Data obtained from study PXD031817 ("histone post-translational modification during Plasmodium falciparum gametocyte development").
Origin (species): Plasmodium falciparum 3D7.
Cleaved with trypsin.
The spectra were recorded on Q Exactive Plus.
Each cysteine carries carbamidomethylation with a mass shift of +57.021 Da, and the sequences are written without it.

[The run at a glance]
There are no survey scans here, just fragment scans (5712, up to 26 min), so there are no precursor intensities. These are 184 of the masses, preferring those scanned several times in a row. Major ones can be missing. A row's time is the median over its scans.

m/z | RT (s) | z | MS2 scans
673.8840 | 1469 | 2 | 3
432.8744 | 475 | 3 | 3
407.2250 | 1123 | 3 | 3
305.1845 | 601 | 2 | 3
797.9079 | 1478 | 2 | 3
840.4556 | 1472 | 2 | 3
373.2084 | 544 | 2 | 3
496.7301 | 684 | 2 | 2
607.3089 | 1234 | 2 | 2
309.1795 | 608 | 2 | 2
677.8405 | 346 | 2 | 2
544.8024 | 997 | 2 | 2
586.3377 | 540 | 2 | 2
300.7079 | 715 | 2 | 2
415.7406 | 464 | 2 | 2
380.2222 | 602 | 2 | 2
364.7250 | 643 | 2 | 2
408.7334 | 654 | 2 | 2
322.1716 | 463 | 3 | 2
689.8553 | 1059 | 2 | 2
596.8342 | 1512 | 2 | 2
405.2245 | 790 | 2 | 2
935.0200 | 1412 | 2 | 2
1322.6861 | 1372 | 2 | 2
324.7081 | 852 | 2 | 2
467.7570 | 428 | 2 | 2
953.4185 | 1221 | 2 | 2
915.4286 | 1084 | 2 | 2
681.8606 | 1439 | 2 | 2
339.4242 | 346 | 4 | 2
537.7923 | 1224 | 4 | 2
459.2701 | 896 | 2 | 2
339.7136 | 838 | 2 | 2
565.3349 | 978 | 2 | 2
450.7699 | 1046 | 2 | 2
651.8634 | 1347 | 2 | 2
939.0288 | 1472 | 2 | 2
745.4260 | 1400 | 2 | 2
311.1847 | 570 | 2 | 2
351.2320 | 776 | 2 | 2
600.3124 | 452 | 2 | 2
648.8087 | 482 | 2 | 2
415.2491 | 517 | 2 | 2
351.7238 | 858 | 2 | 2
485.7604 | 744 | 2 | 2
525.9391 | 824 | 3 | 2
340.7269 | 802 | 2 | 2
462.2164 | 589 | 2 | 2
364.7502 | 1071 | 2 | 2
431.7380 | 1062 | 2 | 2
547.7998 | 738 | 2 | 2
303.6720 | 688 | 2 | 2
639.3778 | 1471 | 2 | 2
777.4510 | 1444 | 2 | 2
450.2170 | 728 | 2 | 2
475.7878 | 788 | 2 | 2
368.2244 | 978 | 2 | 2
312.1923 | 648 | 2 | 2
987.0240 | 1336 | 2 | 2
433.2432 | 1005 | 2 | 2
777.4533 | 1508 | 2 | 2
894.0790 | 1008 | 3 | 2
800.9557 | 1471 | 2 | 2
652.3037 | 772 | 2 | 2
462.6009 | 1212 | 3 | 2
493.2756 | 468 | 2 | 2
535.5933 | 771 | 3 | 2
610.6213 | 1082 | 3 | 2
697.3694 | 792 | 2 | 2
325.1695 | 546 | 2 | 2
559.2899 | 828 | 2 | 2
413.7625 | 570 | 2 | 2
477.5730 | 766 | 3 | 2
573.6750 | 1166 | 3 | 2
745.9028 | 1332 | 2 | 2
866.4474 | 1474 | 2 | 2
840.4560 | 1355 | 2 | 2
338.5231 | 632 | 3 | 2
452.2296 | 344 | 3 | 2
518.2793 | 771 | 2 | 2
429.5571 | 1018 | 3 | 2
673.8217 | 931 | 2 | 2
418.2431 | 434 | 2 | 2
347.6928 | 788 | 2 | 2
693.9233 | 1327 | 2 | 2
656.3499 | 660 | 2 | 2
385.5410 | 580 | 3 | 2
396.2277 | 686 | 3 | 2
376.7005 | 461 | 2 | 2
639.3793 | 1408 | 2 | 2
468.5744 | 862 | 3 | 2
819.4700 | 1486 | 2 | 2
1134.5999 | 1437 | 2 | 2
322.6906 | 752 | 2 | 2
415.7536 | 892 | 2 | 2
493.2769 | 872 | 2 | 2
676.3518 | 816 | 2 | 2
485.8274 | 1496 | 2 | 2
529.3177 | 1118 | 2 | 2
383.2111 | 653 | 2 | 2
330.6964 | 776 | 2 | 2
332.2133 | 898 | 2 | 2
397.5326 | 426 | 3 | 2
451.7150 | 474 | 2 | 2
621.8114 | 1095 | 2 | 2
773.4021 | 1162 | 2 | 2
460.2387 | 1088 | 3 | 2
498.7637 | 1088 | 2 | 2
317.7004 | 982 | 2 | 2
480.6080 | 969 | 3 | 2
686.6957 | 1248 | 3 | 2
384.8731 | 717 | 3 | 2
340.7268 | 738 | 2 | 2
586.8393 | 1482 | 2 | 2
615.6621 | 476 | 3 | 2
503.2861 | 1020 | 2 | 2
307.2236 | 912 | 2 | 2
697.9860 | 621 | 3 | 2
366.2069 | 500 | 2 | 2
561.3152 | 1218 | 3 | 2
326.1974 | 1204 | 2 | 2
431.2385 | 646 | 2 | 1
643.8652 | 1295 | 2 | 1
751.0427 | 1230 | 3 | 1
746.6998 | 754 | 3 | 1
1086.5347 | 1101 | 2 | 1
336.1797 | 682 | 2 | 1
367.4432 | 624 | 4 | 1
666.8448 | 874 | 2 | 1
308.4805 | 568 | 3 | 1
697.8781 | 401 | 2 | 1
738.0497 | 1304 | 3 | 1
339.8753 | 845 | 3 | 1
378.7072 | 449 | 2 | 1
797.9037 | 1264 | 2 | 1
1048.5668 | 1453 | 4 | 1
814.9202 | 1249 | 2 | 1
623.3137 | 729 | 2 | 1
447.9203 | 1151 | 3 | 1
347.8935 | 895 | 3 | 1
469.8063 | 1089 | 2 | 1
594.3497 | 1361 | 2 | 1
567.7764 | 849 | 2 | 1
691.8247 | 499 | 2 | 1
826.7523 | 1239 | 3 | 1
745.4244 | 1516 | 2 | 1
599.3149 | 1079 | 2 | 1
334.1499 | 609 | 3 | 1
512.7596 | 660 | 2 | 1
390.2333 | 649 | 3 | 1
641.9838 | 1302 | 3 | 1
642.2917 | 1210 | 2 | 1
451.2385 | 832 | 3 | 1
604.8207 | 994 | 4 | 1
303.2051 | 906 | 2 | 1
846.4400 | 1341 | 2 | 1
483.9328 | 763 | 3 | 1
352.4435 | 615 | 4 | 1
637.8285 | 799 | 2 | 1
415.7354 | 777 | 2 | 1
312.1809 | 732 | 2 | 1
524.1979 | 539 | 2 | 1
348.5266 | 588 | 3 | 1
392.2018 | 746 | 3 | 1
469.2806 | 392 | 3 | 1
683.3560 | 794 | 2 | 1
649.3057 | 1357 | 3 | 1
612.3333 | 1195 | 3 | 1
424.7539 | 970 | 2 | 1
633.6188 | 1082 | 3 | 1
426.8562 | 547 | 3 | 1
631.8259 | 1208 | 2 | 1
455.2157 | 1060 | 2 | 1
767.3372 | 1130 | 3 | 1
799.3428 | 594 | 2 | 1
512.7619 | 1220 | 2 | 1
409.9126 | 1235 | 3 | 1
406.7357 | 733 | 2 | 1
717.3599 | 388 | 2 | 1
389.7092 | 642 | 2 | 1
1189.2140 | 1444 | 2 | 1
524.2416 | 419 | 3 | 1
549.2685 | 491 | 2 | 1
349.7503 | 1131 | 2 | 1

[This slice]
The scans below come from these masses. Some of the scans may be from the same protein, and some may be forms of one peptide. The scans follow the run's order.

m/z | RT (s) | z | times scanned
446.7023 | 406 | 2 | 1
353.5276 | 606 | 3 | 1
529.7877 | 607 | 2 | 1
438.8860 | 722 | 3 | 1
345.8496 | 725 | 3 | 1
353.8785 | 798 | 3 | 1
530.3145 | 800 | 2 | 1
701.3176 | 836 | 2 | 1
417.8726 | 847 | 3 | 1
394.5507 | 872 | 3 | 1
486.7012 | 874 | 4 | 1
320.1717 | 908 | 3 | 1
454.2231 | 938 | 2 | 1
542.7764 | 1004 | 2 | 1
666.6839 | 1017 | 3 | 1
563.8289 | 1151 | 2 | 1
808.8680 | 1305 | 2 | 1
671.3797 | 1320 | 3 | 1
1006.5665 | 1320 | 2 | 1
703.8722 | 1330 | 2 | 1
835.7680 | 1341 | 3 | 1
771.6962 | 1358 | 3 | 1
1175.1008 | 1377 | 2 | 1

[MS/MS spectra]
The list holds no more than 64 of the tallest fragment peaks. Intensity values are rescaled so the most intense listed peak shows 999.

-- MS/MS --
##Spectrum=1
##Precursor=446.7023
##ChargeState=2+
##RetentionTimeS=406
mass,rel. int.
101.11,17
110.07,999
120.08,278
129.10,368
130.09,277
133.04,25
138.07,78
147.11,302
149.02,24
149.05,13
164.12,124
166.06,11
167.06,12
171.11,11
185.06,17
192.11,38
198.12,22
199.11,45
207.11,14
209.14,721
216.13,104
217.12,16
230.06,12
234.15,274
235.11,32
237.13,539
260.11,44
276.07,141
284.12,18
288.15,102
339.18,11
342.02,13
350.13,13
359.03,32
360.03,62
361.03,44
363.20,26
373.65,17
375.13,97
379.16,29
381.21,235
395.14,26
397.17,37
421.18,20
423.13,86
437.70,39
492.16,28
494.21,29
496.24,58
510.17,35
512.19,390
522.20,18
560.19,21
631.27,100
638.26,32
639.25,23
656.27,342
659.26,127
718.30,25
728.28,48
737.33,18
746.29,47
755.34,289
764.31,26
Best candidate: HVCDFSK, 0.99
Source protein: Gametocyte surface protein P230 (PFS230, P68874)
Peak labels: [(147.11, "y_1 +K"), (234.15, "y_2 +S"), (381.21, "y_3 +F"), (496.24, "y_4 +D"), (656.27, "y_5 +C"), (755.34, "y_6 +V"), (237.13, "b_2 +HV"), (397.17, "b_3 +C"), (512.19, "b_4 +D"), (659.26, "b_5 +F"), (746.29, "b_6 +S"), (373.65, "b_6++"), (129.10, "y_1-H2O"), (130.09, "y_1-NH3"), (216.13, "y_2-H2O"), (217.12, "y_2-NH3"), (363.20, "y_3-H2O"), (638.26, "y_5-H2O"), (639.25, "y_5-NH3"), (737.33, "y_6-H2O"), (379.16, "b_3-H2O"), (728.28, "b_6-H2O"), (209.14, "a_2"), (631.27, "a_5"), (718.30, "a_6"), (437.70, "precursor-H2O++"), (207.11, "int FS-CO"), (235.11, "int FS"), (260.11, "int VC"), (276.07, "int CD"), (350.13, "int DFS"), (375.13, "int VCD"), (423.13, "int CDF"), (510.17, "int CDFS"), (522.20, "int VCDF"), (101.11, "K immonium"), (110.07, "H immonium"), (120.08, "F immonium"), (133.04, "C(cam) immonium")]

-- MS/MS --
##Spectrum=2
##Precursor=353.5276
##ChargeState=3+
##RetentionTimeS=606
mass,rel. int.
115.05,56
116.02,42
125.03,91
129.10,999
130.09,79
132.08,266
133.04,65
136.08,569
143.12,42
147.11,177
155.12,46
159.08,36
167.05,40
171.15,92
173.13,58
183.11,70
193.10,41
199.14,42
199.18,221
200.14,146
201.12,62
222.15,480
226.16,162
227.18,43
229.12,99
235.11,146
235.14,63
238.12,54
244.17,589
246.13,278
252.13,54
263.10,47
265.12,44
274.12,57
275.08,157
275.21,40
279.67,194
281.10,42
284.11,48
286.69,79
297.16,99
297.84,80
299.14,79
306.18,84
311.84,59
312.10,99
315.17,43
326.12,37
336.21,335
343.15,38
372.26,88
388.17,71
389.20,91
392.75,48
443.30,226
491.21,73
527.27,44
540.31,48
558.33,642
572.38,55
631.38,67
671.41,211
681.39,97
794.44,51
Best candidate: NCIIDAKPK, 0.99
Source protein: Gametocyte surface protein P230 (PFS230, P68874)
Peak labels: [(147.11, "y_1 +K"), (244.17, "y_2 +P"), (372.26, "y_3 +K"), (443.30, "y_4 +A"), (222.15, "y_4++"), (558.33, "y_5 +D"), (279.67, "y_5++"), (671.41, "y_6 +I"), (336.21, "y_6++"), (392.75, "y_7++ +I"), (275.08, "b_2 +NC"), (388.17, "b_3 +I"), (129.10, "y_1-H2O"), (130.09, "y_1-NH3"), (226.16, "y_2-H2O"), (540.31, "y_5-H2O"), (315.17, "int DAK"), (133.04, "C(cam) immonium")]

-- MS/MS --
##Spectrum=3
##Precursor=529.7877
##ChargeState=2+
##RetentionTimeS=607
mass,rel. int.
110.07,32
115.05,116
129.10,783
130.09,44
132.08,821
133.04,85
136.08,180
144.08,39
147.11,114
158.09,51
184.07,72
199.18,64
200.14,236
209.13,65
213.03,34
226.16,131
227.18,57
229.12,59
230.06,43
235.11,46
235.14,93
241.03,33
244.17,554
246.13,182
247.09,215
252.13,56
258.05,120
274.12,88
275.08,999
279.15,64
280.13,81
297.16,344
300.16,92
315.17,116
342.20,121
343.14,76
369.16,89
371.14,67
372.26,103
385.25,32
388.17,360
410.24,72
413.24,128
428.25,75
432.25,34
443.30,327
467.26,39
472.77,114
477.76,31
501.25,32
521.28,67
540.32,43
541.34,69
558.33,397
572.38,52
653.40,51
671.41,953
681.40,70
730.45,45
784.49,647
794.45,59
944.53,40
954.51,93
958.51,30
The same neutral mass as scan 2, at another charge and at about the same time. Shared peaks include scan 2's b_2, b_3, y_1, y_2, y_3, y_4, y_5 and y_6.
Best candidate: NCIIDAKPK, 0.99
Source protein: Gametocyte surface protein P230 (PFS230, P68874)
Peak labels: [(147.11, "y_1 +K"), (244.17, "y_2 +P"), (372.26, "y_3 +K"), (443.30, "y_4 +A"), (558.33, "y_5 +D"), (671.41, "y_6 +I"), (784.49, "y_7 +I"), (944.53, "y_8 +C"), (472.77, "y_8++"), (275.08, "b_2 +NC"), (388.17, "b_3 +I"), (501.25, "b_4 +I"), (129.10, "y_1-H2O"), (130.09, "y_1-NH3"), (226.16, "y_2-H2O"), (540.32, "y_5-H2O"), (653.40, "y_6-H2O"), (258.05, "b_2-NH3"), (371.14, "b_3-NH3"), (247.09, "a_2"), (521.28, "precursor-NH3++"), (199.18, "int II-CO"), (200.14, "int AK"), (227.18, "int II"), (229.12, "int ID"), (246.13, "int CI-CO"), (274.12, "int CI"), (300.16, "int IDA"), (315.17, "int DAK"), (342.20, "int IID"), (413.24, "int IIDA"), (428.25, "int IDAK"), (133.04, "C(cam) immonium")]

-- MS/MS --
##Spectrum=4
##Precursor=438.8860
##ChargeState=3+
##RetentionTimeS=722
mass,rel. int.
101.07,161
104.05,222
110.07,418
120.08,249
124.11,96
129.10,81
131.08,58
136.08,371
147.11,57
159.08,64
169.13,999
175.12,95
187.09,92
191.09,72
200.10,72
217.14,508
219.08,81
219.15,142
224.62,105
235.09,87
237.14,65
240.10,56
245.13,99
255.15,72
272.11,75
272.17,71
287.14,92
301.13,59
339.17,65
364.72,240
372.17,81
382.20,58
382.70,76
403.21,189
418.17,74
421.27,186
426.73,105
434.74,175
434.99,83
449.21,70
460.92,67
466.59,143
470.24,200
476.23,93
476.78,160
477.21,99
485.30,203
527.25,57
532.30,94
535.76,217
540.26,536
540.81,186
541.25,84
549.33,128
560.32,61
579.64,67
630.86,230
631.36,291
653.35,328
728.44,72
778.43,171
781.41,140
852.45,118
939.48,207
Best candidate: LMMSAQIHNNR, 0.99
Source protein: Gametocyte surface protein P230 (PFS230, P68874)
Peak labels: [(175.12, "y_1 +R"), (403.21, "y_3 +NN"), (540.26, "y_4 +H"), (653.35, "y_5 +I"), (781.41, "y_6 +Q"), (852.45, "y_7 +A"), (426.73, "y_7++"), (939.48, "y_8 +S"), (470.24, "y_8++"), (535.76, "y_9++ +M"), (245.13, "b_2 +LM"), (382.70, "y_6-NH3++"), (527.25, "y_9-NH3++"), (217.14, "a_2"), (287.14, "int SAQ"), (418.17, "int MSAQ"), (101.07, "Q immonium"), (104.05, "M immonium"), (110.07, "H immonium")]

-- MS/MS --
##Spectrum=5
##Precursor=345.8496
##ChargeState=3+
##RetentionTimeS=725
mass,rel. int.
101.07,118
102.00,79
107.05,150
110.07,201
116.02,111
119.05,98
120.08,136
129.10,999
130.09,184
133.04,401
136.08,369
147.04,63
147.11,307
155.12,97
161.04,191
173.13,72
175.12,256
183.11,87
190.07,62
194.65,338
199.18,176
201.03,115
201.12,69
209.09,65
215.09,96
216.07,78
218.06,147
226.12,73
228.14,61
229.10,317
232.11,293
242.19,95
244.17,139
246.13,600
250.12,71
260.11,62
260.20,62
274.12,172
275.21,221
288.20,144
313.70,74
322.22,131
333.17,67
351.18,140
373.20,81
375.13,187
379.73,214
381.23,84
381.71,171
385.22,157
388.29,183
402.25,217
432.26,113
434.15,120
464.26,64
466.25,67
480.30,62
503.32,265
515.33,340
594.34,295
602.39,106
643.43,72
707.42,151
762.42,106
Best candidate: CICVDLKK, 0.99
Source protein: Gametocyte surface protein P230 (PFS230, P68874)
Peak labels: [(147.11, "y_1 +K"), (275.21, "y_2 +K"), (388.29, "y_3 +L"), (194.65, "y_3++"), (503.32, "y_4 +D"), (602.39, "y_5 +V"), (762.42, "y_6 +C"), (381.71, "y_6++"), (274.12, "b_2 +CI"), (434.15, "b_3 +C"), (129.10, "y_1-H2O"), (130.09, "y_1-NH3"), (373.20, "y_6-NH3++"), (133.04, "a_1"), (246.13, "a_2"), (375.13, "int CVD")]
Probable second peptide in the scan: GCILNVHPK [z=3] - b_2 218.06, y_2 244.17, y_3 381.23, y_4 480.30, y_5 594.34, y_6 707.42

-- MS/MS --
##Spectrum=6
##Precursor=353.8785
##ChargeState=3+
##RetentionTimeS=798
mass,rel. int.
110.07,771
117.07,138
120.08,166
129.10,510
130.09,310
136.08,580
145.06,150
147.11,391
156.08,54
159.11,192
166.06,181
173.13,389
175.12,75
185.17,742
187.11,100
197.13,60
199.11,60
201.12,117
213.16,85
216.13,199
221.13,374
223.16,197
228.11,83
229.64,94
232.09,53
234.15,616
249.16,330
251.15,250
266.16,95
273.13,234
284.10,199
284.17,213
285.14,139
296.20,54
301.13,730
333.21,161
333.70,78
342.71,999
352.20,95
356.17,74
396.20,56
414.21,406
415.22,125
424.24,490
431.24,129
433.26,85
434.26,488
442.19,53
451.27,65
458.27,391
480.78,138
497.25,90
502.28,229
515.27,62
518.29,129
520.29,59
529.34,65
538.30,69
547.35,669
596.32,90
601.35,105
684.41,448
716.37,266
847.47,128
Best candidate: VIYHITVSK, 0.99
Source protein: Gametocyte surface protein P230 (PFS230, P68874)
Peak labels: [(147.11, "y_1 +K"), (234.15, "y_2 +S"), (333.21, "y_3 +V"), (434.26, "y_4 +T"), (547.35, "y_5 +I"), (684.41, "y_6 +H"), (342.71, "y_6++"), (847.47, "y_7 +Y"), (424.24, "y_7++"), (480.78, "y_8++ +I"), (213.16, "b_2 +VI"), (129.10, "y_1-H2O"), (130.09, "y_1-NH3"), (216.13, "y_2-H2O"), (529.34, "y_5-H2O"), (333.70, "y_6-H2O++"), (185.17, "a_2"), (159.11, "int VS-CO"), (173.13, "int TV-CO"), (187.11, "int VS"), (201.12, "int TV"), (223.16, "int HI-CO"), (251.15, "int HI"), (273.13, "int YH-CO"), (301.13, "int YH"), (352.20, "int HIT"), (414.21, "int IYH"), (451.27, "int HITV"), (515.27, "int YHIT"), (110.07, "H immonium"), (136.08, "Y immonium")]

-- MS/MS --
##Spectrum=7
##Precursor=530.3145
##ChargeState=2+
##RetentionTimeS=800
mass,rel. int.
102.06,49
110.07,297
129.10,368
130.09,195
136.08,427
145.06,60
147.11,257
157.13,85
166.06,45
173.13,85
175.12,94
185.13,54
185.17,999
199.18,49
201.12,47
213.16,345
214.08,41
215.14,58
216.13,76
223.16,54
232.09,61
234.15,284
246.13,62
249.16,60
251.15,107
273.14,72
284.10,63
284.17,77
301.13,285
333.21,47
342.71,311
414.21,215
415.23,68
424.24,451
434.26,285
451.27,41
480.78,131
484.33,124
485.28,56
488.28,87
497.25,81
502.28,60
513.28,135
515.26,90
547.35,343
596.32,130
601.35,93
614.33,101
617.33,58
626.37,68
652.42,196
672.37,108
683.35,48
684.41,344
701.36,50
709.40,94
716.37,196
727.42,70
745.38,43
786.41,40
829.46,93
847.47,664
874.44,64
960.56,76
Same neutral mass as scan 6, at another charge and at about the same time. Shared peaks include scan 6's y_3, y_4, y_5, y_6, y_6++, y_7, y_7++ and y_8++.
Best candidate: VIYHITVSK, 0.99
Source protein: Gametocyte surface protein P230 (PFS230, P68874)
Peak labels: [(147.11, "y_1 +K"), (234.15, "y_2 +S"), (333.21, "y_3 +V"), (434.26, "y_4 +T"), (547.35, "y_5 +I"), (684.41, "y_6 +H"), (342.71, "y_6++"), (847.47, "y_7 +Y"), (424.24, "y_7++"), (960.56, "y_8 +I"), (480.78, "y_8++"), (213.16, "b_2 +VI"), (513.28, "b_4 +YH"), (626.37, "b_5 +I"), (727.42, "b_6 +T"), (129.10, "y_1-H2O"), (130.09, "y_1-NH3"), (216.13, "y_2-H2O"), (829.46, "y_7-H2O"), (415.23, "y_7-H2O++"), (709.40, "b_6-H2O"), (185.17, "a_2"), (173.13, "int TV-CO"), (201.12, "int TV"), (215.14, "int IT"), (223.16, "int HI-CO"), (251.15, "int HI"), (273.14, "int YH-CO"), (301.13, "int YH"), (414.21, "int IYH"), (451.27, "int HITV"), (515.26, "int YHIT"), (110.07, "H immonium"), (136.08, "Y immonium")]

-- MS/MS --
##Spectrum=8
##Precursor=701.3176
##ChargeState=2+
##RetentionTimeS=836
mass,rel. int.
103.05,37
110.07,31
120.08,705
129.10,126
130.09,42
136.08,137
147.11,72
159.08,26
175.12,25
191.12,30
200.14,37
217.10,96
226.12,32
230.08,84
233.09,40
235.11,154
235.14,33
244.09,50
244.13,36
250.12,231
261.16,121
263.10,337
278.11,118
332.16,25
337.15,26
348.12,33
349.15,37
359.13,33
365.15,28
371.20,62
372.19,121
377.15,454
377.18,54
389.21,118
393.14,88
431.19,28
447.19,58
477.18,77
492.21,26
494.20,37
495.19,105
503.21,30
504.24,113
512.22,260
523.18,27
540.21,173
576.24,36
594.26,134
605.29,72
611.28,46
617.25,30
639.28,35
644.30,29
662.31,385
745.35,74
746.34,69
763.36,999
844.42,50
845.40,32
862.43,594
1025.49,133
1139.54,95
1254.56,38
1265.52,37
Best candidate: FDNYVTGTDQNK, 0.99
Source protein: Gametocyte surface protein P230 (PFS230, P68874)
Peak labels: [(147.11, "y_1 +K"), (261.16, "y_2 +N"), (389.21, "y_3 +Q"), (504.24, "y_4 +D"), (605.29, "y_5 +T"), (662.31, "y_6 +G"), (763.36, "y_7 +T"), (862.43, "y_8 +V"), (1025.49, "y_9 +Y"), (1139.54, "y_10 +N"), (1254.56, "y_11 +D"), (263.10, "b_2 +FD"), (377.15, "b_3 +N"), (540.21, "b_4 +Y"), (639.28, "b_5 +V"), (129.10, "y_1-H2O"), (130.09, "y_1-NH3"), (244.13, "y_2-NH3"), (371.20, "y_3-H2O"), (372.19, "y_3-NH3"), (644.30, "y_6-H2O"), (745.35, "y_7-H2O"), (746.34, "y_7-NH3"), (844.42, "y_8-H2O"), (845.40, "y_8-NH3"), (359.13, "b_3-H2O"), (523.18, "b_4-NH3"), (235.11, "a_2"), (349.15, "a_3"), (512.22, "a_4"), (611.28, "a_5"), (159.08, "int TG"), (230.08, "int DN"), (244.09, "int DQ"), (250.12, "int NY-CO"), (278.11, "int NY"), (377.18, "int NYV"), (393.14, "int DNY"), (492.21, "int DNYV"), (120.08, "F immonium"), (136.08, "Y immonium")]

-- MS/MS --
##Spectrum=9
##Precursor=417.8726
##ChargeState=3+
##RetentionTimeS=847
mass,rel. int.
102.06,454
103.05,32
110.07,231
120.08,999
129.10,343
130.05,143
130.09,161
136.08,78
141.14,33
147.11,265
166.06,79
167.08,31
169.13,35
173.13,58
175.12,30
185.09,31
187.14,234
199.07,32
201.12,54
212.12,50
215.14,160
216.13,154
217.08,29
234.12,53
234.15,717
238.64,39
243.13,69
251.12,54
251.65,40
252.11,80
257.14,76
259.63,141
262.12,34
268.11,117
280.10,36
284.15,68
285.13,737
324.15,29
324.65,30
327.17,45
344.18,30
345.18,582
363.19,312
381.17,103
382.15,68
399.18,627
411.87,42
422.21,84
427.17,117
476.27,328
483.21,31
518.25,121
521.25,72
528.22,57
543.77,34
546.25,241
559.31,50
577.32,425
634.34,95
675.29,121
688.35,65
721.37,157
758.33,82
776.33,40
Best candidate: FHNFETLESK, 0.99
Source protein: Gametocyte surface protein P230 (PFS230, P68874)
Peak labels: [(147.11, "y_1 +K"), (234.15, "y_2 +S"), (363.19, "y_3 +E"), (476.27, "y_4 +L"), (238.64, "y_4++"), (577.32, "y_5 +T"), (285.13, "b_2 +FH"), (399.18, "b_3 +N"), (546.25, "b_4 +F"), (675.29, "b_5 +E"), (776.33, "b_6 +T"), (129.10, "y_1-H2O"), (130.09, "y_1-NH3"), (216.13, "y_2-H2O"), (345.18, "y_3-H2O"), (559.31, "y_5-H2O"), (688.35, "y_6-H2O"), (543.77, "y_9-H2O++"), (381.17, "b_3-H2O"), (382.15, "b_3-NH3"), (758.33, "b_6-H2O"), (257.14, "a_2"), (518.25, "a_4"), (411.87, "precursor-H2O+++"), (187.14, "int TL-CO"), (199.07, "int ES-H2O"), (215.14, "int TL"), (217.08, "int ES"), (234.12, "int NF-CO"), (243.13, "int LE"), (252.11, "int HN"), (262.12, "int NF"), (344.18, "int ETL"), (528.22, "int HNFE"), (102.06, "E immonium"), (110.07, "H immonium"), (120.08, "F immonium")]

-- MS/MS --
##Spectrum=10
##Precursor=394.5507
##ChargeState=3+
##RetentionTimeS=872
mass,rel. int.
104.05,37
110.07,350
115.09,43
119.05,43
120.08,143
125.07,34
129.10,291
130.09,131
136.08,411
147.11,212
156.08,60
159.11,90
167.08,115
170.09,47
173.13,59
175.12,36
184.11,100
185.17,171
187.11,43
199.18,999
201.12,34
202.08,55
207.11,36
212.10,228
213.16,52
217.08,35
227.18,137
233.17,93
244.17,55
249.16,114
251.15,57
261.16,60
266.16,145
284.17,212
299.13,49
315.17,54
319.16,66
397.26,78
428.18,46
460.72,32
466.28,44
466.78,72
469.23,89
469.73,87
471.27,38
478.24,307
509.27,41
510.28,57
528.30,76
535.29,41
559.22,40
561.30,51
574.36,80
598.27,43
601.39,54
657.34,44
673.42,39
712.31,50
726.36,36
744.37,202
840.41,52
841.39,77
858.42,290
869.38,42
Best candidate: LIPNSEMLHK, 0.99
Source protein: Gametocyte surface protein P230 (PFS230, P68874)
Peak labels: [(147.11, "y_1 +K"), (284.17, "y_2 +H"), (397.26, "y_3 +L"), (528.30, "y_4 +M"), (657.34, "y_5 +E"), (744.37, "y_6 +S"), (858.42, "y_7 +N"), (478.24, "y_8++ +P"), (319.16, "y_8+++"), (227.18, "b_2 +LI"), (129.10, "y_1-H2O"), (130.09, "y_1-NH3"), (266.16, "y_2-H2O"), (726.36, "y_6-H2O"), (840.41, "y_7-H2O"), (841.39, "y_7-NH3"), (469.23, "y_8-H2O++"), (469.73, "y_8-NH3++"), (199.18, "a_2"), (184.11, "int PN-CO"), (202.08, "int NS"), (212.10, "int PN"), (217.08, "int SE"), (251.15, "int LH"), (299.13, "int PNS"), (428.18, "int PNSE"), (559.22, "int PNSEM"), (104.05, "M immonium"), (110.07, "H immonium")]

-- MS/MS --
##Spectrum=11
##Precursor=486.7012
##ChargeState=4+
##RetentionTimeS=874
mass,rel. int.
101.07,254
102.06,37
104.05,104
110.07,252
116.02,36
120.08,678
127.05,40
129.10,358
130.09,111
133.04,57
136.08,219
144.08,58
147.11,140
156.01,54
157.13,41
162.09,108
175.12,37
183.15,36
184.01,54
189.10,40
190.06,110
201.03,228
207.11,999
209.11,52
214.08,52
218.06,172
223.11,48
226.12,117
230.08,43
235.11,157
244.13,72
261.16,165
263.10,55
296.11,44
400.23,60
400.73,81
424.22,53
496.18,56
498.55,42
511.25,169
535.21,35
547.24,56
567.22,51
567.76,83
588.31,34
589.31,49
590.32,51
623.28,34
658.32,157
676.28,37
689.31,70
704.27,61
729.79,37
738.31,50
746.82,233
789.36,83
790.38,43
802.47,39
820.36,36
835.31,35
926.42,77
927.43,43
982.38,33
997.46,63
Best candidate: GCSFDNEHAHMFSYNK, 0.99
Source protein: Gametocyte surface protein P230 (PFS230, P68874)
Peak labels: [(147.11, "y_1 +K"), (261.16, "y_2 +N"), (424.22, "y_3 +Y"), (511.25, "y_4 +S"), (658.32, "y_5 +F"), (789.36, "y_6 +M"), (926.42, "y_7 +H"), (997.46, "y_8 +A"), (567.76, "y_9++ +H"), (689.31, "y_11++ +NE"), (746.82, "y_12++ +D"), (820.36, "y_13++ +F"), (547.24, "y_13+++"), (218.06, "b_2 +GC"), (129.10, "y_1-H2O"), (130.09, "y_1-NH3"), (244.13, "y_2-NH3"), (623.28, "y_10-H2O++"), (738.31, "y_12-NH3++"), (190.06, "a_2"), (207.11, "int SF-CO"), (230.08, "int DN"), (235.11, "int SF"), (263.10, "int FD"), (496.18, "int DNEH"), (102.06, "E immonium"), (104.05, "M immonium"), (110.07, "H immonium"), (120.08, "F immonium"), (133.04, "C(cam) immonium"), (136.08, "Y immonium")]

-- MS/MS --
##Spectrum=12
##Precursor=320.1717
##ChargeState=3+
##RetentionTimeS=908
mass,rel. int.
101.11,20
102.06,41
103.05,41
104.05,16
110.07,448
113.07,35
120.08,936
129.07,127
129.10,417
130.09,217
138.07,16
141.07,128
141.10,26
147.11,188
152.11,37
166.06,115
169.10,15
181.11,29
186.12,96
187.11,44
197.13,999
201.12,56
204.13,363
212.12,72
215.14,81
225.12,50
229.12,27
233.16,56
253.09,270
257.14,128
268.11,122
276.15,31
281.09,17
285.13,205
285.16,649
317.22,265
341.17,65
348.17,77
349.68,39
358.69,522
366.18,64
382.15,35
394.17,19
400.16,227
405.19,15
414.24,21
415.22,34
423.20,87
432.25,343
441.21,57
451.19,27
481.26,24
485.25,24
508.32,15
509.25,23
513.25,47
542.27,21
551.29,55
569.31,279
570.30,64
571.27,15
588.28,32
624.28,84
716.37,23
Best candidate: ELFHDLGK, 0.99
Source protein: Gametocyte surface protein P230 (PFS230, P68874)
Peak labels: [(147.11, "y_1 +K"), (204.13, "y_2 +G"), (317.22, "y_3 +L"), (432.25, "y_4 +D"), (569.31, "y_5 +H"), (285.16, "y_5++"), (716.37, "y_6 +F"), (358.69, "y_6++"), (129.10, "y_1-H2O"), (130.09, "y_1-NH3"), (186.12, "y_2-H2O"), (187.11, "y_2-NH3"), (414.24, "y_4-H2O"), (551.29, "y_5-H2O"), (276.15, "y_5-H2O++"), (349.68, "y_6-H2O++"), (225.12, "b_2-H2O"), (509.25, "b_4-H2O"), (624.28, "b_5-H2O"), (102.06, "a_1"), (215.14, "a_2"), (201.12, "int DL-CO"), (229.12, "int DL"), (253.09, "int HD"), (257.14, "int FH-CO"), (285.13, "int FH"), (366.18, "int HDL"), (400.16, "int FHD"), (423.20, "int HDLG"), (513.25, "int LFHD"), (101.11, "K immonium"), (110.07, "H immonium"), (120.08, "F immonium")]

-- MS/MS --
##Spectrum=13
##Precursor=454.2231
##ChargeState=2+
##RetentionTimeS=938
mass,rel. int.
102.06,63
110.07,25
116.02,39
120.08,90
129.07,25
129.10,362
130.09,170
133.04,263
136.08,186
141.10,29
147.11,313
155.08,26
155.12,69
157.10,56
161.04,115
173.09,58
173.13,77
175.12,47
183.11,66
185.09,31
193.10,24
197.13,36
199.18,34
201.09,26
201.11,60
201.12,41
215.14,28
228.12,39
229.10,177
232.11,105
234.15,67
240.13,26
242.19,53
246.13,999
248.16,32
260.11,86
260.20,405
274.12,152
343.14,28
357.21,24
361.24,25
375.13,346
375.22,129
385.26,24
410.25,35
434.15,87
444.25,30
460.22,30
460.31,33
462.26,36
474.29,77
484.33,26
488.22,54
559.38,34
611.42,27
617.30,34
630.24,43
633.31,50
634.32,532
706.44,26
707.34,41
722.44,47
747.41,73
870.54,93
Relative to scan 5, this peptide measures about 128.10 Da lighter. Recurring here: scan 5's b_2, b_3 and y_1. Moved by the same mass: that scan's y_3 to 260.20 (y_2 here), y_4 to 375.22 (y_3 here), y_5 to 474.29 (y_4 here), y_6 to 634.32 (y_5 here).
Best candidate: CICVDLK, 0.99
Source protein: Gametocyte surface protein P230 (PFS230, P68874)
Peak labels: [(147.11, "y_1 +K"), (260.20, "y_2 +L"), (375.22, "y_3 +D"), (474.29, "y_4 +V"), (634.32, "y_5 +C"), (747.41, "y_6 +I"), (274.12, "b_2 +CI"), (434.15, "b_3 +C"), (129.10, "y_1-H2O"), (130.09, "y_1-NH3"), (242.19, "y_2-H2O"), (357.21, "y_3-H2O"), (617.30, "y_5-NH3"), (630.24, "b_5-H2O"), (133.04, "a_1"), (246.13, "a_2"), (232.11, "int CV-CO"), (260.11, "int CV"), (375.13, "int CVD"), (488.22, "int ICVD")]

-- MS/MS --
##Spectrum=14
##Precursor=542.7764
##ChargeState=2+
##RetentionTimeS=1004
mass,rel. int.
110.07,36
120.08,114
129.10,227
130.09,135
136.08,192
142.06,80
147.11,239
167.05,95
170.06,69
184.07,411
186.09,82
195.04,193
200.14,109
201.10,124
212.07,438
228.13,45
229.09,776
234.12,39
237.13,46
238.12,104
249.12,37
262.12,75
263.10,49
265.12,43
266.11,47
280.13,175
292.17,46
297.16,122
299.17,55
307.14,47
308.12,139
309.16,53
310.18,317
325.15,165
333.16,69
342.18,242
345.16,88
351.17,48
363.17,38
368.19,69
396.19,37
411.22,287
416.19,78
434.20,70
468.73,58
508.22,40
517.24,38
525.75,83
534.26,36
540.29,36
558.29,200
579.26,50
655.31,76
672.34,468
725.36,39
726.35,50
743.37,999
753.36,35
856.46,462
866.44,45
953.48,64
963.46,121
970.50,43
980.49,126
Best candidate: NNLANFTYK, 0.99
Source protein: Gametocyte surface protein P230 (PFS230, P68874)
Peak labels: [(147.11, "y_1 +K"), (310.18, "y_2 +Y"), (411.22, "y_3 +T"), (558.29, "y_4 +F"), (672.34, "y_5 +N"), (743.37, "y_6 +A"), (856.46, "y_7 +L"), (970.50, "y_8 +N"), (229.09, "b_2 +NN"), (342.18, "b_3 +L"), (129.10, "y_1-H2O"), (130.09, "y_1-NH3"), (292.17, "y_2-H2O"), (540.29, "y_4-H2O"), (655.31, "y_5-NH3"), (725.36, "y_6-H2O"), (726.35, "y_6-NH3"), (953.48, "y_8-NH3"), (212.07, "b_2-NH3"), (325.15, "b_3-NH3"), (396.19, "b_4-NH3"), (201.10, "a_2"), (534.26, "precursor-NH3++"), (186.09, "int AN"), (200.14, "int NL-CO"), (228.13, "int NL"), (234.12, "int NF-CO"), (237.13, "int TY-CO"), (249.12, "int FT"), (262.12, "int NF"), (265.12, "int TY"), (299.17, "int NLA"), (333.16, "int ANF"), (345.16, "int NFT-H2O"), (363.17, "int NFT"), (434.20, "int ANFT"), (120.08, "F immonium"), (136.08, "Y immonium")]

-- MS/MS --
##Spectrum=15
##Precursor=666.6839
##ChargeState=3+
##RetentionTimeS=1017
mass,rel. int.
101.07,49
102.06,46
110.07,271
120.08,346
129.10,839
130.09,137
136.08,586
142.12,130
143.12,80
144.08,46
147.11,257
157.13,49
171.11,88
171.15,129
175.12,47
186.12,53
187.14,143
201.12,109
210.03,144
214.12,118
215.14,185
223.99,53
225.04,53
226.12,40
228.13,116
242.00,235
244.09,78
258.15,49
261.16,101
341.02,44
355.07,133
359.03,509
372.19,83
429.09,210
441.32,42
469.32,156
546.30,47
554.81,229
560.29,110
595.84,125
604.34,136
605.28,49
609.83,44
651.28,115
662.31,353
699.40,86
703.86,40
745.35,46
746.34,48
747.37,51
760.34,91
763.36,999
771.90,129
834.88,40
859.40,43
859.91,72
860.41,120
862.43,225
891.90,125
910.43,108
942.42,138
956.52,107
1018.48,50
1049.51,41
Relative to scan 8, the neutral mass is about 596.41 Da heavier. The peaks in common include that scan's y_1, y_2, y_5, y_6, y_7 and y_8.
Best candidate: KLNIKFDNYVTGTDQNK, 0.90
Source protein: Gametocyte surface protein P230 (PFS230, P68874)
Peak labels: [(147.11, "y_1 +K"), (261.16, "y_2 +N"), (605.28, "y_5 +TDQ"), (662.31, "y_6 +G"), (763.36, "y_7 +T"), (862.43, "y_8 +V"), (469.32, "b_4"), (129.10, "y_1-H2O"), (130.09, "y_1-NH3"), (372.19, "y_3-NH3"), (745.35, "y_7-H2O"), (746.34, "y_7-NH3"), (956.52, "b_8-NH3"), (560.29, "b_9-NH3++"), (609.83, "b_10-NH3++"), (441.32, "a_4"), (258.15, "int VTG"), (101.07, "Q immonium"), (120.08, "F immonium"), (136.08, "Y immonium")]

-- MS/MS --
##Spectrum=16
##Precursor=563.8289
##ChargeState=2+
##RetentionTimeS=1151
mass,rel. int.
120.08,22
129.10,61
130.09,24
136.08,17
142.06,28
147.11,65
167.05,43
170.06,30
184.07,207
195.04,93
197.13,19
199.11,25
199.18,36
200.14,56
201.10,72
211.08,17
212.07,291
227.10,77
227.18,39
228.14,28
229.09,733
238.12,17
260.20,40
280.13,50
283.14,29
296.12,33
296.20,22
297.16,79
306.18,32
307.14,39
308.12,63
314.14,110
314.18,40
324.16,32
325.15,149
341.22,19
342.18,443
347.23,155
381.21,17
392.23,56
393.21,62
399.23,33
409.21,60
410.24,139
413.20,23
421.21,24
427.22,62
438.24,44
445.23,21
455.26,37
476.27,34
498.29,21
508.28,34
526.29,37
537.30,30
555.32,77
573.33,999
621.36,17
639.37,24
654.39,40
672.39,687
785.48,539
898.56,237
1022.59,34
Best candidate: NNLIVPESLK, 0.99
Source protein: Gametocyte surface protein P230 (PFS230, P68874)
Peak labels: [(147.11, "y_1 +K"), (260.20, "y_2 +L"), (347.23, "y_3 +S"), (476.27, "y_4 +E"), (573.33, "y_5 +P"), (672.39, "y_6 +V"), (785.48, "y_7 +I"), (898.56, "y_8 +L"), (229.09, "b_2 +NN"), (342.18, "b_3 +L"), (455.26, "b_4 +I"), (129.10, "y_1-H2O"), (130.09, "y_1-NH3"), (654.39, "y_6-H2O"), (498.29, "y_9-NH3++"), (211.08, "b_2-H2O"), (212.07, "b_2-NH3"), (324.16, "b_3-H2O"), (325.15, "b_3-NH3"), (438.24, "b_4-NH3"), (537.30, "b_5-NH3"), (201.10, "a_2"), (314.18, "a_3"), (555.32, "precursor-NH3++"), (197.13, "int VP"), (199.11, "int PE-CO"), (199.18, "int LI-CO"), (200.14, "int NL-CO"), (227.10, "int PE"), (227.18, "int LI"), (228.14, "int NL"), (296.12, "int PES-H2O"), (314.14, "int PES"), (341.22, "int NLI"), (413.20, "int VPES"), (427.22, "int PESL")]

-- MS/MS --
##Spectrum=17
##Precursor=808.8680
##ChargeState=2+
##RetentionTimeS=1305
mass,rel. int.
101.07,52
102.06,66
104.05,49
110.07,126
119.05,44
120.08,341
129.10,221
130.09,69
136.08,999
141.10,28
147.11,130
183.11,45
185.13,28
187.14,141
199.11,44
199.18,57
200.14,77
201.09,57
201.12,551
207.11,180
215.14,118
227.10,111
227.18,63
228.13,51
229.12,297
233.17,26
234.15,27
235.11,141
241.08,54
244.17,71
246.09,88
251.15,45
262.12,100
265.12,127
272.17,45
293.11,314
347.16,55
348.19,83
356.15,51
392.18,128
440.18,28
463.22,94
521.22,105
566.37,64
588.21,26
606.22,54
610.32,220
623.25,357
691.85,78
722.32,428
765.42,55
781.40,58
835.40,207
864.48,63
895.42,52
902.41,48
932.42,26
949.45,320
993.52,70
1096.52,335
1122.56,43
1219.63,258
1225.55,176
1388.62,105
Best candidate: DIYEFNIVCDNSK, 0.99
Source protein: Gametocyte surface protein P230 (PFS230, P68874)
Peak labels: [(147.11, "y_1 +K"), (234.15, "y_2 +S"), (348.19, "y_3 +N"), (463.22, "y_4 +D"), (623.25, "y_5 +C"), (722.32, "y_6 +V"), (835.40, "y_7 +I"), (949.45, "y_8 +N"), (1096.52, "y_9 +F"), (1225.55, "y_10 +E"), (1388.62, "y_11 +Y"), (229.12, "b_2 +DI"), (392.18, "b_3 +Y"), (521.22, "b_4 +E"), (895.42, "b_7 +FNI"), (129.10, "y_1-H2O"), (130.09, "y_1-NH3"), (606.22, "y_5-NH3"), (932.42, "y_8-NH3"), (201.12, "a_2"), (200.14, "int NI-CO"), (228.13, "int NI"), (262.12, "int FN"), (265.12, "int YE-CO"), (293.11, "int YE"), (440.18, "int YEF"), (102.06, "E immonium"), (120.08, "F immonium"), (136.08, "Y immonium")]

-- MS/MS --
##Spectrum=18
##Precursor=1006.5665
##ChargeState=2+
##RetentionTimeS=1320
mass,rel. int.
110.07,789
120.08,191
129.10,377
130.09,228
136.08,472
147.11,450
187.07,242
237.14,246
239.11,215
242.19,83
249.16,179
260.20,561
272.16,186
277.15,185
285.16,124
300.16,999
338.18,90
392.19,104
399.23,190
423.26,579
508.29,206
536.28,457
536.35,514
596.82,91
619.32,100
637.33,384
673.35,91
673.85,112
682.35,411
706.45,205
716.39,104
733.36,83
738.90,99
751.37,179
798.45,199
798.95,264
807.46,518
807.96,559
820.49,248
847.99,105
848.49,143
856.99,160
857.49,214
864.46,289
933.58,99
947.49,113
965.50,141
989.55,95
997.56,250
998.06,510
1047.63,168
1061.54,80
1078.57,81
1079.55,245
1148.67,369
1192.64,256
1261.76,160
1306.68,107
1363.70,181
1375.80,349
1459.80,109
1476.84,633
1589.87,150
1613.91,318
Best candidate: DAIVHTNLTNINGILYLK, 0.99
Source protein: Gametocyte surface protein P230 (PFS230, P68874)
Peak labels: [(147.11, "y_1 +K"), (260.20, "y_2 +L"), (423.26, "y_3 +Y"), (536.35, "y_4 +L"), (706.45, "y_6 +GI"), (820.49, "y_7 +N"), (933.58, "y_8 +I"), (1047.63, "y_9 +N"), (1148.67, "y_10 +T"), (1261.76, "y_11 +L"), (1375.80, "y_12 +N"), (1476.84, "y_13 +T"), (1613.91, "y_14 +H"), (807.46, "y_14++"), (856.99, "y_15++ +V"), (187.07, "b_2 +DA"), (300.16, "b_3 +I"), (399.23, "b_4 +V"), (536.28, "b_5 +H"), (637.33, "b_6 +T"), (751.37, "b_7 +N"), (864.46, "b_8 +L"), (965.50, "b_9 +T"), (1079.55, "b_10 +N"), (1192.64, "b_11 +I"), (596.82, "b_11++"), (1306.68, "b_12 +N"), (1363.70, "b_13 +G"), (682.35, "b_13++"), (738.90, "b_14++ +I"), (1589.87, "b_15 +L"), (129.10, "y_1-H2O"), (130.09, "y_1-NH3"), (242.19, "y_2-H2O"), (798.45, "y_14-H2O++"), (798.95, "y_14-NH3++"), (847.99, "y_15-H2O++"), (848.49, "y_15-NH3++"), (619.32, "b_6-H2O"), (733.36, "b_7-H2O"), (947.49, "b_9-H2O"), (1061.54, "b_10-H2O"), (673.35, "b_13-H2O++"), (673.85, "b_13-NH3++"), (272.16, "a_3"), (508.29, "a_5"), (997.56, "precursor-H2O++"), (998.06, "precursor-NH3++"), (237.14, "int VH"), (239.11, "int HT"), (249.16, "int LY-CO"), (277.15, "int LY"), (285.16, "int ING"), (338.18, "int VHT"), (110.07, "H immonium"), (136.08, "Y immonium"), (807.96, "y_14++ isotope"), (857.49, "y_15++ isotope")]

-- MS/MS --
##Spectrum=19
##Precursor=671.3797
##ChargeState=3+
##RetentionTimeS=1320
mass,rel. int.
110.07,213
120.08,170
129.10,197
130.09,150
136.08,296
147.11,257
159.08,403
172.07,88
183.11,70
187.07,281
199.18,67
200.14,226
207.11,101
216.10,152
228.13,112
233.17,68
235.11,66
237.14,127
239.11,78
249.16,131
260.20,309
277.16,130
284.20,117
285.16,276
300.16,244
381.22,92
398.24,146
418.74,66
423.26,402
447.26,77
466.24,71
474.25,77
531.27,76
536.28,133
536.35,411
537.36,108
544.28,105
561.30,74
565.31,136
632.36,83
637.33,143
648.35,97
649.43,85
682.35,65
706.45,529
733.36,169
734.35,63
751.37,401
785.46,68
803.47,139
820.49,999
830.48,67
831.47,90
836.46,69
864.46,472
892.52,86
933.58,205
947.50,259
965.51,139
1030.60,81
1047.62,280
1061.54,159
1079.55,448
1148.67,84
The same neutral mass as scan 18, in a different charge state and at about the same time. The peaks in common include that scan's y_2, y_3, y_4, y_6, y_7, y_8, y_9 and y_10.
Best candidate: DAIVHTNLTNINGILYLK, 0.99
Source protein: Gametocyte surface protein P230 (PFS230, P68874)
Peak labels: [(147.11, "y_1 +K"), (260.20, "y_2 +L"), (423.26, "y_3 +Y"), (536.35, "y_4 +L"), (649.43, "y_5 +I"), (706.45, "y_6 +G"), (820.49, "y_7 +N"), (933.58, "y_8 +I"), (1047.62, "y_9 +N"), (1148.67, "y_10 +T"), (187.07, "b_2 +DA"), (300.16, "b_3 +I"), (536.28, "b_5 +VH"), (637.33, "b_6 +T"), (751.37, "b_7 +N"), (864.46, "b_8 +L"), (965.51, "b_9 +T"), (1079.55, "b_10 +N"), (682.35, "b_13++ +ING"), (129.10, "y_1-H2O"), (130.09, "y_1-NH3"), (803.47, "y_7-NH3"), (1030.60, "y_9-NH3"), (381.22, "b_4-H2O"), (733.36, "b_7-H2O"), (734.35, "b_7-NH3"), (947.50, "b_9-H2O"), (474.25, "b_9-H2O++"), (1061.54, "b_10-H2O"), (531.27, "b_10-H2O++"), (159.08, "a_2"), (836.46, "a_8"), (172.07, "int NG"), (200.14, "int NL-CO"), (216.10, "int TN"), (228.13, "int NL"), (237.14, "int VH"), (239.11, "int HT"), (249.16, "int LY-CO"), (277.16, "int LY"), (284.20, "int AIV"), (285.16, "int ING"), (398.24, "int INGI"), (447.26, "int GILY"), (466.24, "int HTNL"), (110.07, "H immonium"), (136.08, "Y immonium")]

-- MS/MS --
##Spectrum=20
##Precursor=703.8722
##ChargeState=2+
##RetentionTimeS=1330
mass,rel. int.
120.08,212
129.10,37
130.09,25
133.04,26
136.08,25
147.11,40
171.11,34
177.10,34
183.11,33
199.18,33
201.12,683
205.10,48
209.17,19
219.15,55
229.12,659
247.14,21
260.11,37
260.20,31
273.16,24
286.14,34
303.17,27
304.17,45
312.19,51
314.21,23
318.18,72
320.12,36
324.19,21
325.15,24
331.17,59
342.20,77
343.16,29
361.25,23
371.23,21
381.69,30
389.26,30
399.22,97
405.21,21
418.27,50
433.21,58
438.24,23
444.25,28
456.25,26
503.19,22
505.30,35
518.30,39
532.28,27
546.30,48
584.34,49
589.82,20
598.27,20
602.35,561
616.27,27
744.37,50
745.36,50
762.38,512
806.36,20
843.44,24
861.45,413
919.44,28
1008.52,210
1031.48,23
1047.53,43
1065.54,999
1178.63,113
Best candidate: DLIGFVCPSGTLK, 0.99
Source protein: Gametocyte surface protein P230 (PFS230, P68874)
Peak labels: [(147.11, "y_1 +K"), (260.20, "y_2 +L"), (361.25, "y_3 +T"), (418.27, "y_4 +G"), (505.30, "y_5 +S"), (602.35, "y_6 +P"), (762.38, "y_7 +C"), (381.69, "y_7++"), (861.45, "y_8 +V"), (1008.52, "y_9 +F"), (1065.54, "y_10 +G"), (1178.63, "y_11 +I"), (589.82, "y_11++"), (229.12, "b_2 +DL"), (342.20, "b_3 +I"), (399.22, "b_4 +G"), (546.30, "b_5 +F"), (129.10, "y_1-H2O"), (130.09, "y_1-NH3"), (584.34, "y_6-H2O"), (744.37, "y_7-H2O"), (745.36, "y_7-NH3"), (843.44, "y_8-H2O"), (1047.53, "y_10-H2O"), (324.19, "b_3-H2O"), (201.12, "a_2"), (314.21, "a_3"), (371.23, "a_4"), (518.30, "a_5"), (171.11, "int IG"), (177.10, "int GF-CO"), (205.10, "int GF"), (219.15, "int FV-CO"), (247.14, "int FV"), (260.11, "int VC"), (304.17, "int GFV"), (318.18, "int IGF"), (343.16, "int PSGT"), (456.25, "int PSGTL"), (120.08, "F immonium"), (133.04, "C(cam) immonium")]

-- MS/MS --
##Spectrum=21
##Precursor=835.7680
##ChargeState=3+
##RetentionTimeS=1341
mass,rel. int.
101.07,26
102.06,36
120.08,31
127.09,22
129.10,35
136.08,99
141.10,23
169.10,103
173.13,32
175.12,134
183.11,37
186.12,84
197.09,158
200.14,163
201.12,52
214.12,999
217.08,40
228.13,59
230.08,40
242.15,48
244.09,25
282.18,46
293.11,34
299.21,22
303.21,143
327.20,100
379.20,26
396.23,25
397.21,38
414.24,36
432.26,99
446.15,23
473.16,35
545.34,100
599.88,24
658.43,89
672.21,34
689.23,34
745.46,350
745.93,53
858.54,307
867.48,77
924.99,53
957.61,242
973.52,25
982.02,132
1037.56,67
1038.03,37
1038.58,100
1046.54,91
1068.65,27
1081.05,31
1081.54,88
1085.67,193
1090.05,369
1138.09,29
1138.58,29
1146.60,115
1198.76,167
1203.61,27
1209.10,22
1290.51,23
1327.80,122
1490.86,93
Best candidate: VNISENDNEYELQVISLIEKR, 0.99
Source protein: Gametocyte surface protein P230 (PFS230, P68874)
Peak labels: [(175.12, "y_1 +R"), (303.21, "y_2 +K"), (432.26, "y_3 +E"), (545.34, "y_4 +I"), (658.43, "y_5 +L"), (745.46, "y_6 +S"), (858.54, "y_7 +I"), (957.61, "y_8 +V"), (1085.67, "y_9 +Q"), (1198.76, "y_10 +L"), (599.88, "y_10++"), (1327.80, "y_11 +E"), (1490.86, "y_12 +Y"), (745.93, "y_12++"), (867.48, "y_14++ +NE"), (924.99, "y_15++ +D"), (982.02, "y_16++ +N"), (1046.54, "y_17++ +E"), (1090.05, "y_18++ +S"), (1146.60, "y_19++ +I"), (1203.61, "y_20++ +N"), (214.12, "b_2 +VN"), (327.20, "b_3 +I"), (414.24, "b_4 +S"), (1038.03, "y_17-NH3++"), (1081.05, "y_18-H2O++"), (1081.54, "y_18-NH3++"), (197.09, "b_2-NH3"), (396.23, "b_4-H2O"), (397.21, "b_4-NH3"), (1290.51, "b_11-NH3"), (186.12, "a_2"), (299.21, "a_3"), (173.13, "int IS-CO"), (183.11, "int IS-H2O"), (200.14, "int NI-CO"), (201.12, "int IS"), (217.08, "int SE"), (228.13, "int NI"), (230.08, "int ND"), (242.15, "int LQ"), (244.09, "int EN"), (293.11, "int EY"), (446.15, "int SEND"), (473.16, "int ENDN"), (101.07, "Q immonium"), (102.06, "E immonium"), (136.08, "Y immonium")]

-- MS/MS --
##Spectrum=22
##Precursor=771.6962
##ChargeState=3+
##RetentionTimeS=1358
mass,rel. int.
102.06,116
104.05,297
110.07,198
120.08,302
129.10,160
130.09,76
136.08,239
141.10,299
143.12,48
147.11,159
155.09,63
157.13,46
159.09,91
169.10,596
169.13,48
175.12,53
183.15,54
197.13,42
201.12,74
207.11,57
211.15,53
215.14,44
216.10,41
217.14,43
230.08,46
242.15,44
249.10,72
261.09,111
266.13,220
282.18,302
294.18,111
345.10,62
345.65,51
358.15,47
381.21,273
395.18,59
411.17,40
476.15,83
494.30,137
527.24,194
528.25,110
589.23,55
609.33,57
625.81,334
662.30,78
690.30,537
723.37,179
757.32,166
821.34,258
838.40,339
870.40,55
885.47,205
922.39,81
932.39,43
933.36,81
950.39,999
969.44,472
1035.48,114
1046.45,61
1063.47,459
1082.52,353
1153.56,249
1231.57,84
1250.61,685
Best candidate: HQFNYMEIPALMDNDISFK, 0.99
Source protein: Gametocyte surface protein P230 (PFS230, P68874)
Peak labels: [(147.11, "y_1 +K"), (294.18, "y_2 +F"), (381.21, "y_3 +S"), (494.30, "y_4 +I"), (609.33, "y_5 +D"), (723.37, "y_6 +N"), (838.40, "y_7 +D"), (969.44, "y_8 +M"), (1082.52, "y_9 +L"), (1153.56, "y_10 +A"), (1250.61, "y_11 +P"), (625.81, "y_11++"), (266.13, "b_2 +HQ"), (527.24, "b_4 +FN"), (690.30, "b_5 +Y"), (345.65, "b_5++"), (821.34, "b_6 +M"), (411.17, "b_6++"), (950.39, "b_7 +E"), (1063.47, "b_8 +I"), (1231.57, "b_10 +PA"), (129.10, "y_1-H2O"), (130.09, "y_1-NH3"), (249.10, "b_2-NH3"), (395.18, "b_3-H2O"), (933.36, "b_7-NH3"), (1046.45, "b_8-NH3"), (662.30, "a_5"), (922.39, "a_7"), (1035.48, "a_8"), (141.10, "int PA-CO"), (169.10, "int PA"), (183.15, "int IP-CO"), (201.12, "int IS"), (211.15, "int IP"), (230.08, "int DN"), (261.09, "int ME"), (282.18, "int IPA"), (345.10, "int DND"), (476.15, "int MDND"), (528.25, "int PALMD"), (102.06, "E immonium"), (104.05, "M immonium"), (110.07, "H immonium"), (120.08, "F immonium"), (136.08, "Y immonium")]

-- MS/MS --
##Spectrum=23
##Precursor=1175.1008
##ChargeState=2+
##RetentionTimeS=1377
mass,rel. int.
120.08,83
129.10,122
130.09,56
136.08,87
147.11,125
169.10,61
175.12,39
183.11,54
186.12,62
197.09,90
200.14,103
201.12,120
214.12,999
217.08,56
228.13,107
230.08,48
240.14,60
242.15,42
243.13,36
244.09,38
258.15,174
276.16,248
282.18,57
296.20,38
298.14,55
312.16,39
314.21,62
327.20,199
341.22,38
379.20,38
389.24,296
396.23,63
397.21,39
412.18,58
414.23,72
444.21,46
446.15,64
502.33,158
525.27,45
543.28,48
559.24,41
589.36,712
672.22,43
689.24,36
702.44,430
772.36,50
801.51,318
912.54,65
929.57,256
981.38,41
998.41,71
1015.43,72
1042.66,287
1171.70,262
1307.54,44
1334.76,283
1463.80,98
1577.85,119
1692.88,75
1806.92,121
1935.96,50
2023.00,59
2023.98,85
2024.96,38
Compared with scan 21, this peptide measures about 156.10 Da lighter. Recurring here: that scan's b_2, b_3 and b_4. Shifted by that mass: scan 21's y_2 to 147.11 (y_1 here), y_3 to 276.16 (y_2 here), y_4 to 389.24 (y_3 here), y_5 to 502.33 (y_4 here), y_6 to 589.36 (y_5 here).
Best candidate: VNISENDNEYELQVISLIEK, 0.99
Source protein: Gametocyte surface protein P230 (PFS230, P68874)
Peak labels: [(147.11, "y_1 +K"), (276.16, "y_2 +E"), (389.24, "y_3 +I"), (502.33, "y_4 +L"), (589.36, "y_5 +S"), (702.44, "y_6 +I"), (801.51, "y_7 +V"), (929.57, "y_8 +Q"), (1042.66, "y_9 +L"), (1171.70, "y_10 +E"), (1334.76, "y_11 +Y"), (1463.80, "y_12 +E"), (1577.85, "y_13 +N"), (1692.88, "y_14 +D"), (1806.92, "y_15 +N"), (1935.96, "y_16 +E"), (2023.00, "y_17 +S"), (214.12, "b_2 +VN"), (327.20, "b_3 +I"), (414.23, "b_4 +S"), (543.28, "b_5 +E"), (1015.43, "b_9"), (1307.54, "b_11 +YE"), (129.10, "y_1-H2O"), (130.09, "y_1-NH3"), (258.15, "y_2-H2O"), (912.54, "y_8-NH3"), (197.09, "b_2-NH3"), (396.23, "b_4-H2O"), (397.21, "b_4-NH3"), (525.27, "b_5-H2O"), (998.41, "b_9-NH3"), (186.12, "a_2"), (183.11, "int IS-H2O"), (200.14, "int NI-CO"), (201.12, "int IS"), (217.08, "int SE"), (228.13, "int NI"), (230.08, "int ND"), (242.15, "int LQ"), (243.13, "int EL"), (244.09, "int EN"), (296.20, "int ISL-H2O"), (314.21, "int ISL"), (341.22, "int LQV"), (444.21, "int NISE"), (446.15, "int SEND"), (136.08, "Y immonium")]

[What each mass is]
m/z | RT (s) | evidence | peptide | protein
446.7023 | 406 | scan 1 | HVCDFSK | PFS230
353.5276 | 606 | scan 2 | NCIIDAKPK | PFS230
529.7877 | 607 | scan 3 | NCIIDAKPK | PFS230
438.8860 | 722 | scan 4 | LMMSAQIHNNR | PFS230
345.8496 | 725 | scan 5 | CICVDLKK | PFS230
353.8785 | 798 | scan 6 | VIYHITVSK | PFS230
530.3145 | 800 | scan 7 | VIYHITVSK | PFS230
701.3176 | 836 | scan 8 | FDNYVTGTDQNK | PFS230
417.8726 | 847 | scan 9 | FHNFETLESK | PFS230
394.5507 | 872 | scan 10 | LIPNSEMLHK | PFS230
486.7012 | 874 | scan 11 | GCSFDNEHAHMFSYNK | PFS230
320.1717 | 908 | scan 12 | ELFHDLGK | PFS230
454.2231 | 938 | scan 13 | CICVDLK | PFS230
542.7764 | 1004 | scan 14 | NNLANFTYK | PFS230
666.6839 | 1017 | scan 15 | KLNIKFDNYVTGTDQNK | PFS230
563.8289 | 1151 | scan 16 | NNLIVPESLK | PFS230
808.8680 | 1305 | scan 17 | DIYEFNIVCDNSK | PFS230
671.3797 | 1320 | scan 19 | DAIVHTNLTNINGILYLK | PFS230
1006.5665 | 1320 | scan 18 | DAIVHTNLTNINGILYLK | PFS230
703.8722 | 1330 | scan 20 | DLIGFVCPSGTLK | PFS230
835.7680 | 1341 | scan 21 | VNISENDNEYELQVISLIEKR | PFS230
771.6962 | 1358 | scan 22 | HQFNYMEIPALMDNDISFK | PFS230
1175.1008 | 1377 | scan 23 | VNISENDNEYELQVISLIEK | PFS230

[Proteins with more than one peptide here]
- Scans 1, 2, 3, 4, 5, 6, 7, 8, 9, 10, 11, 12, 13, 14, 15, 16, 17, 18, 19, 20, 21, 22 and 23: 20 peptides of Gametocyte surface protein P230 (PFS230, P68874). These scans cover residues 1363-1372, 1400-1412, 1423-1431, 1438-1453, 1458-1479, 1486-1539, 1559-1575, 1594-1601, 1685-1712 and 1752-1782 of its 3135 residues.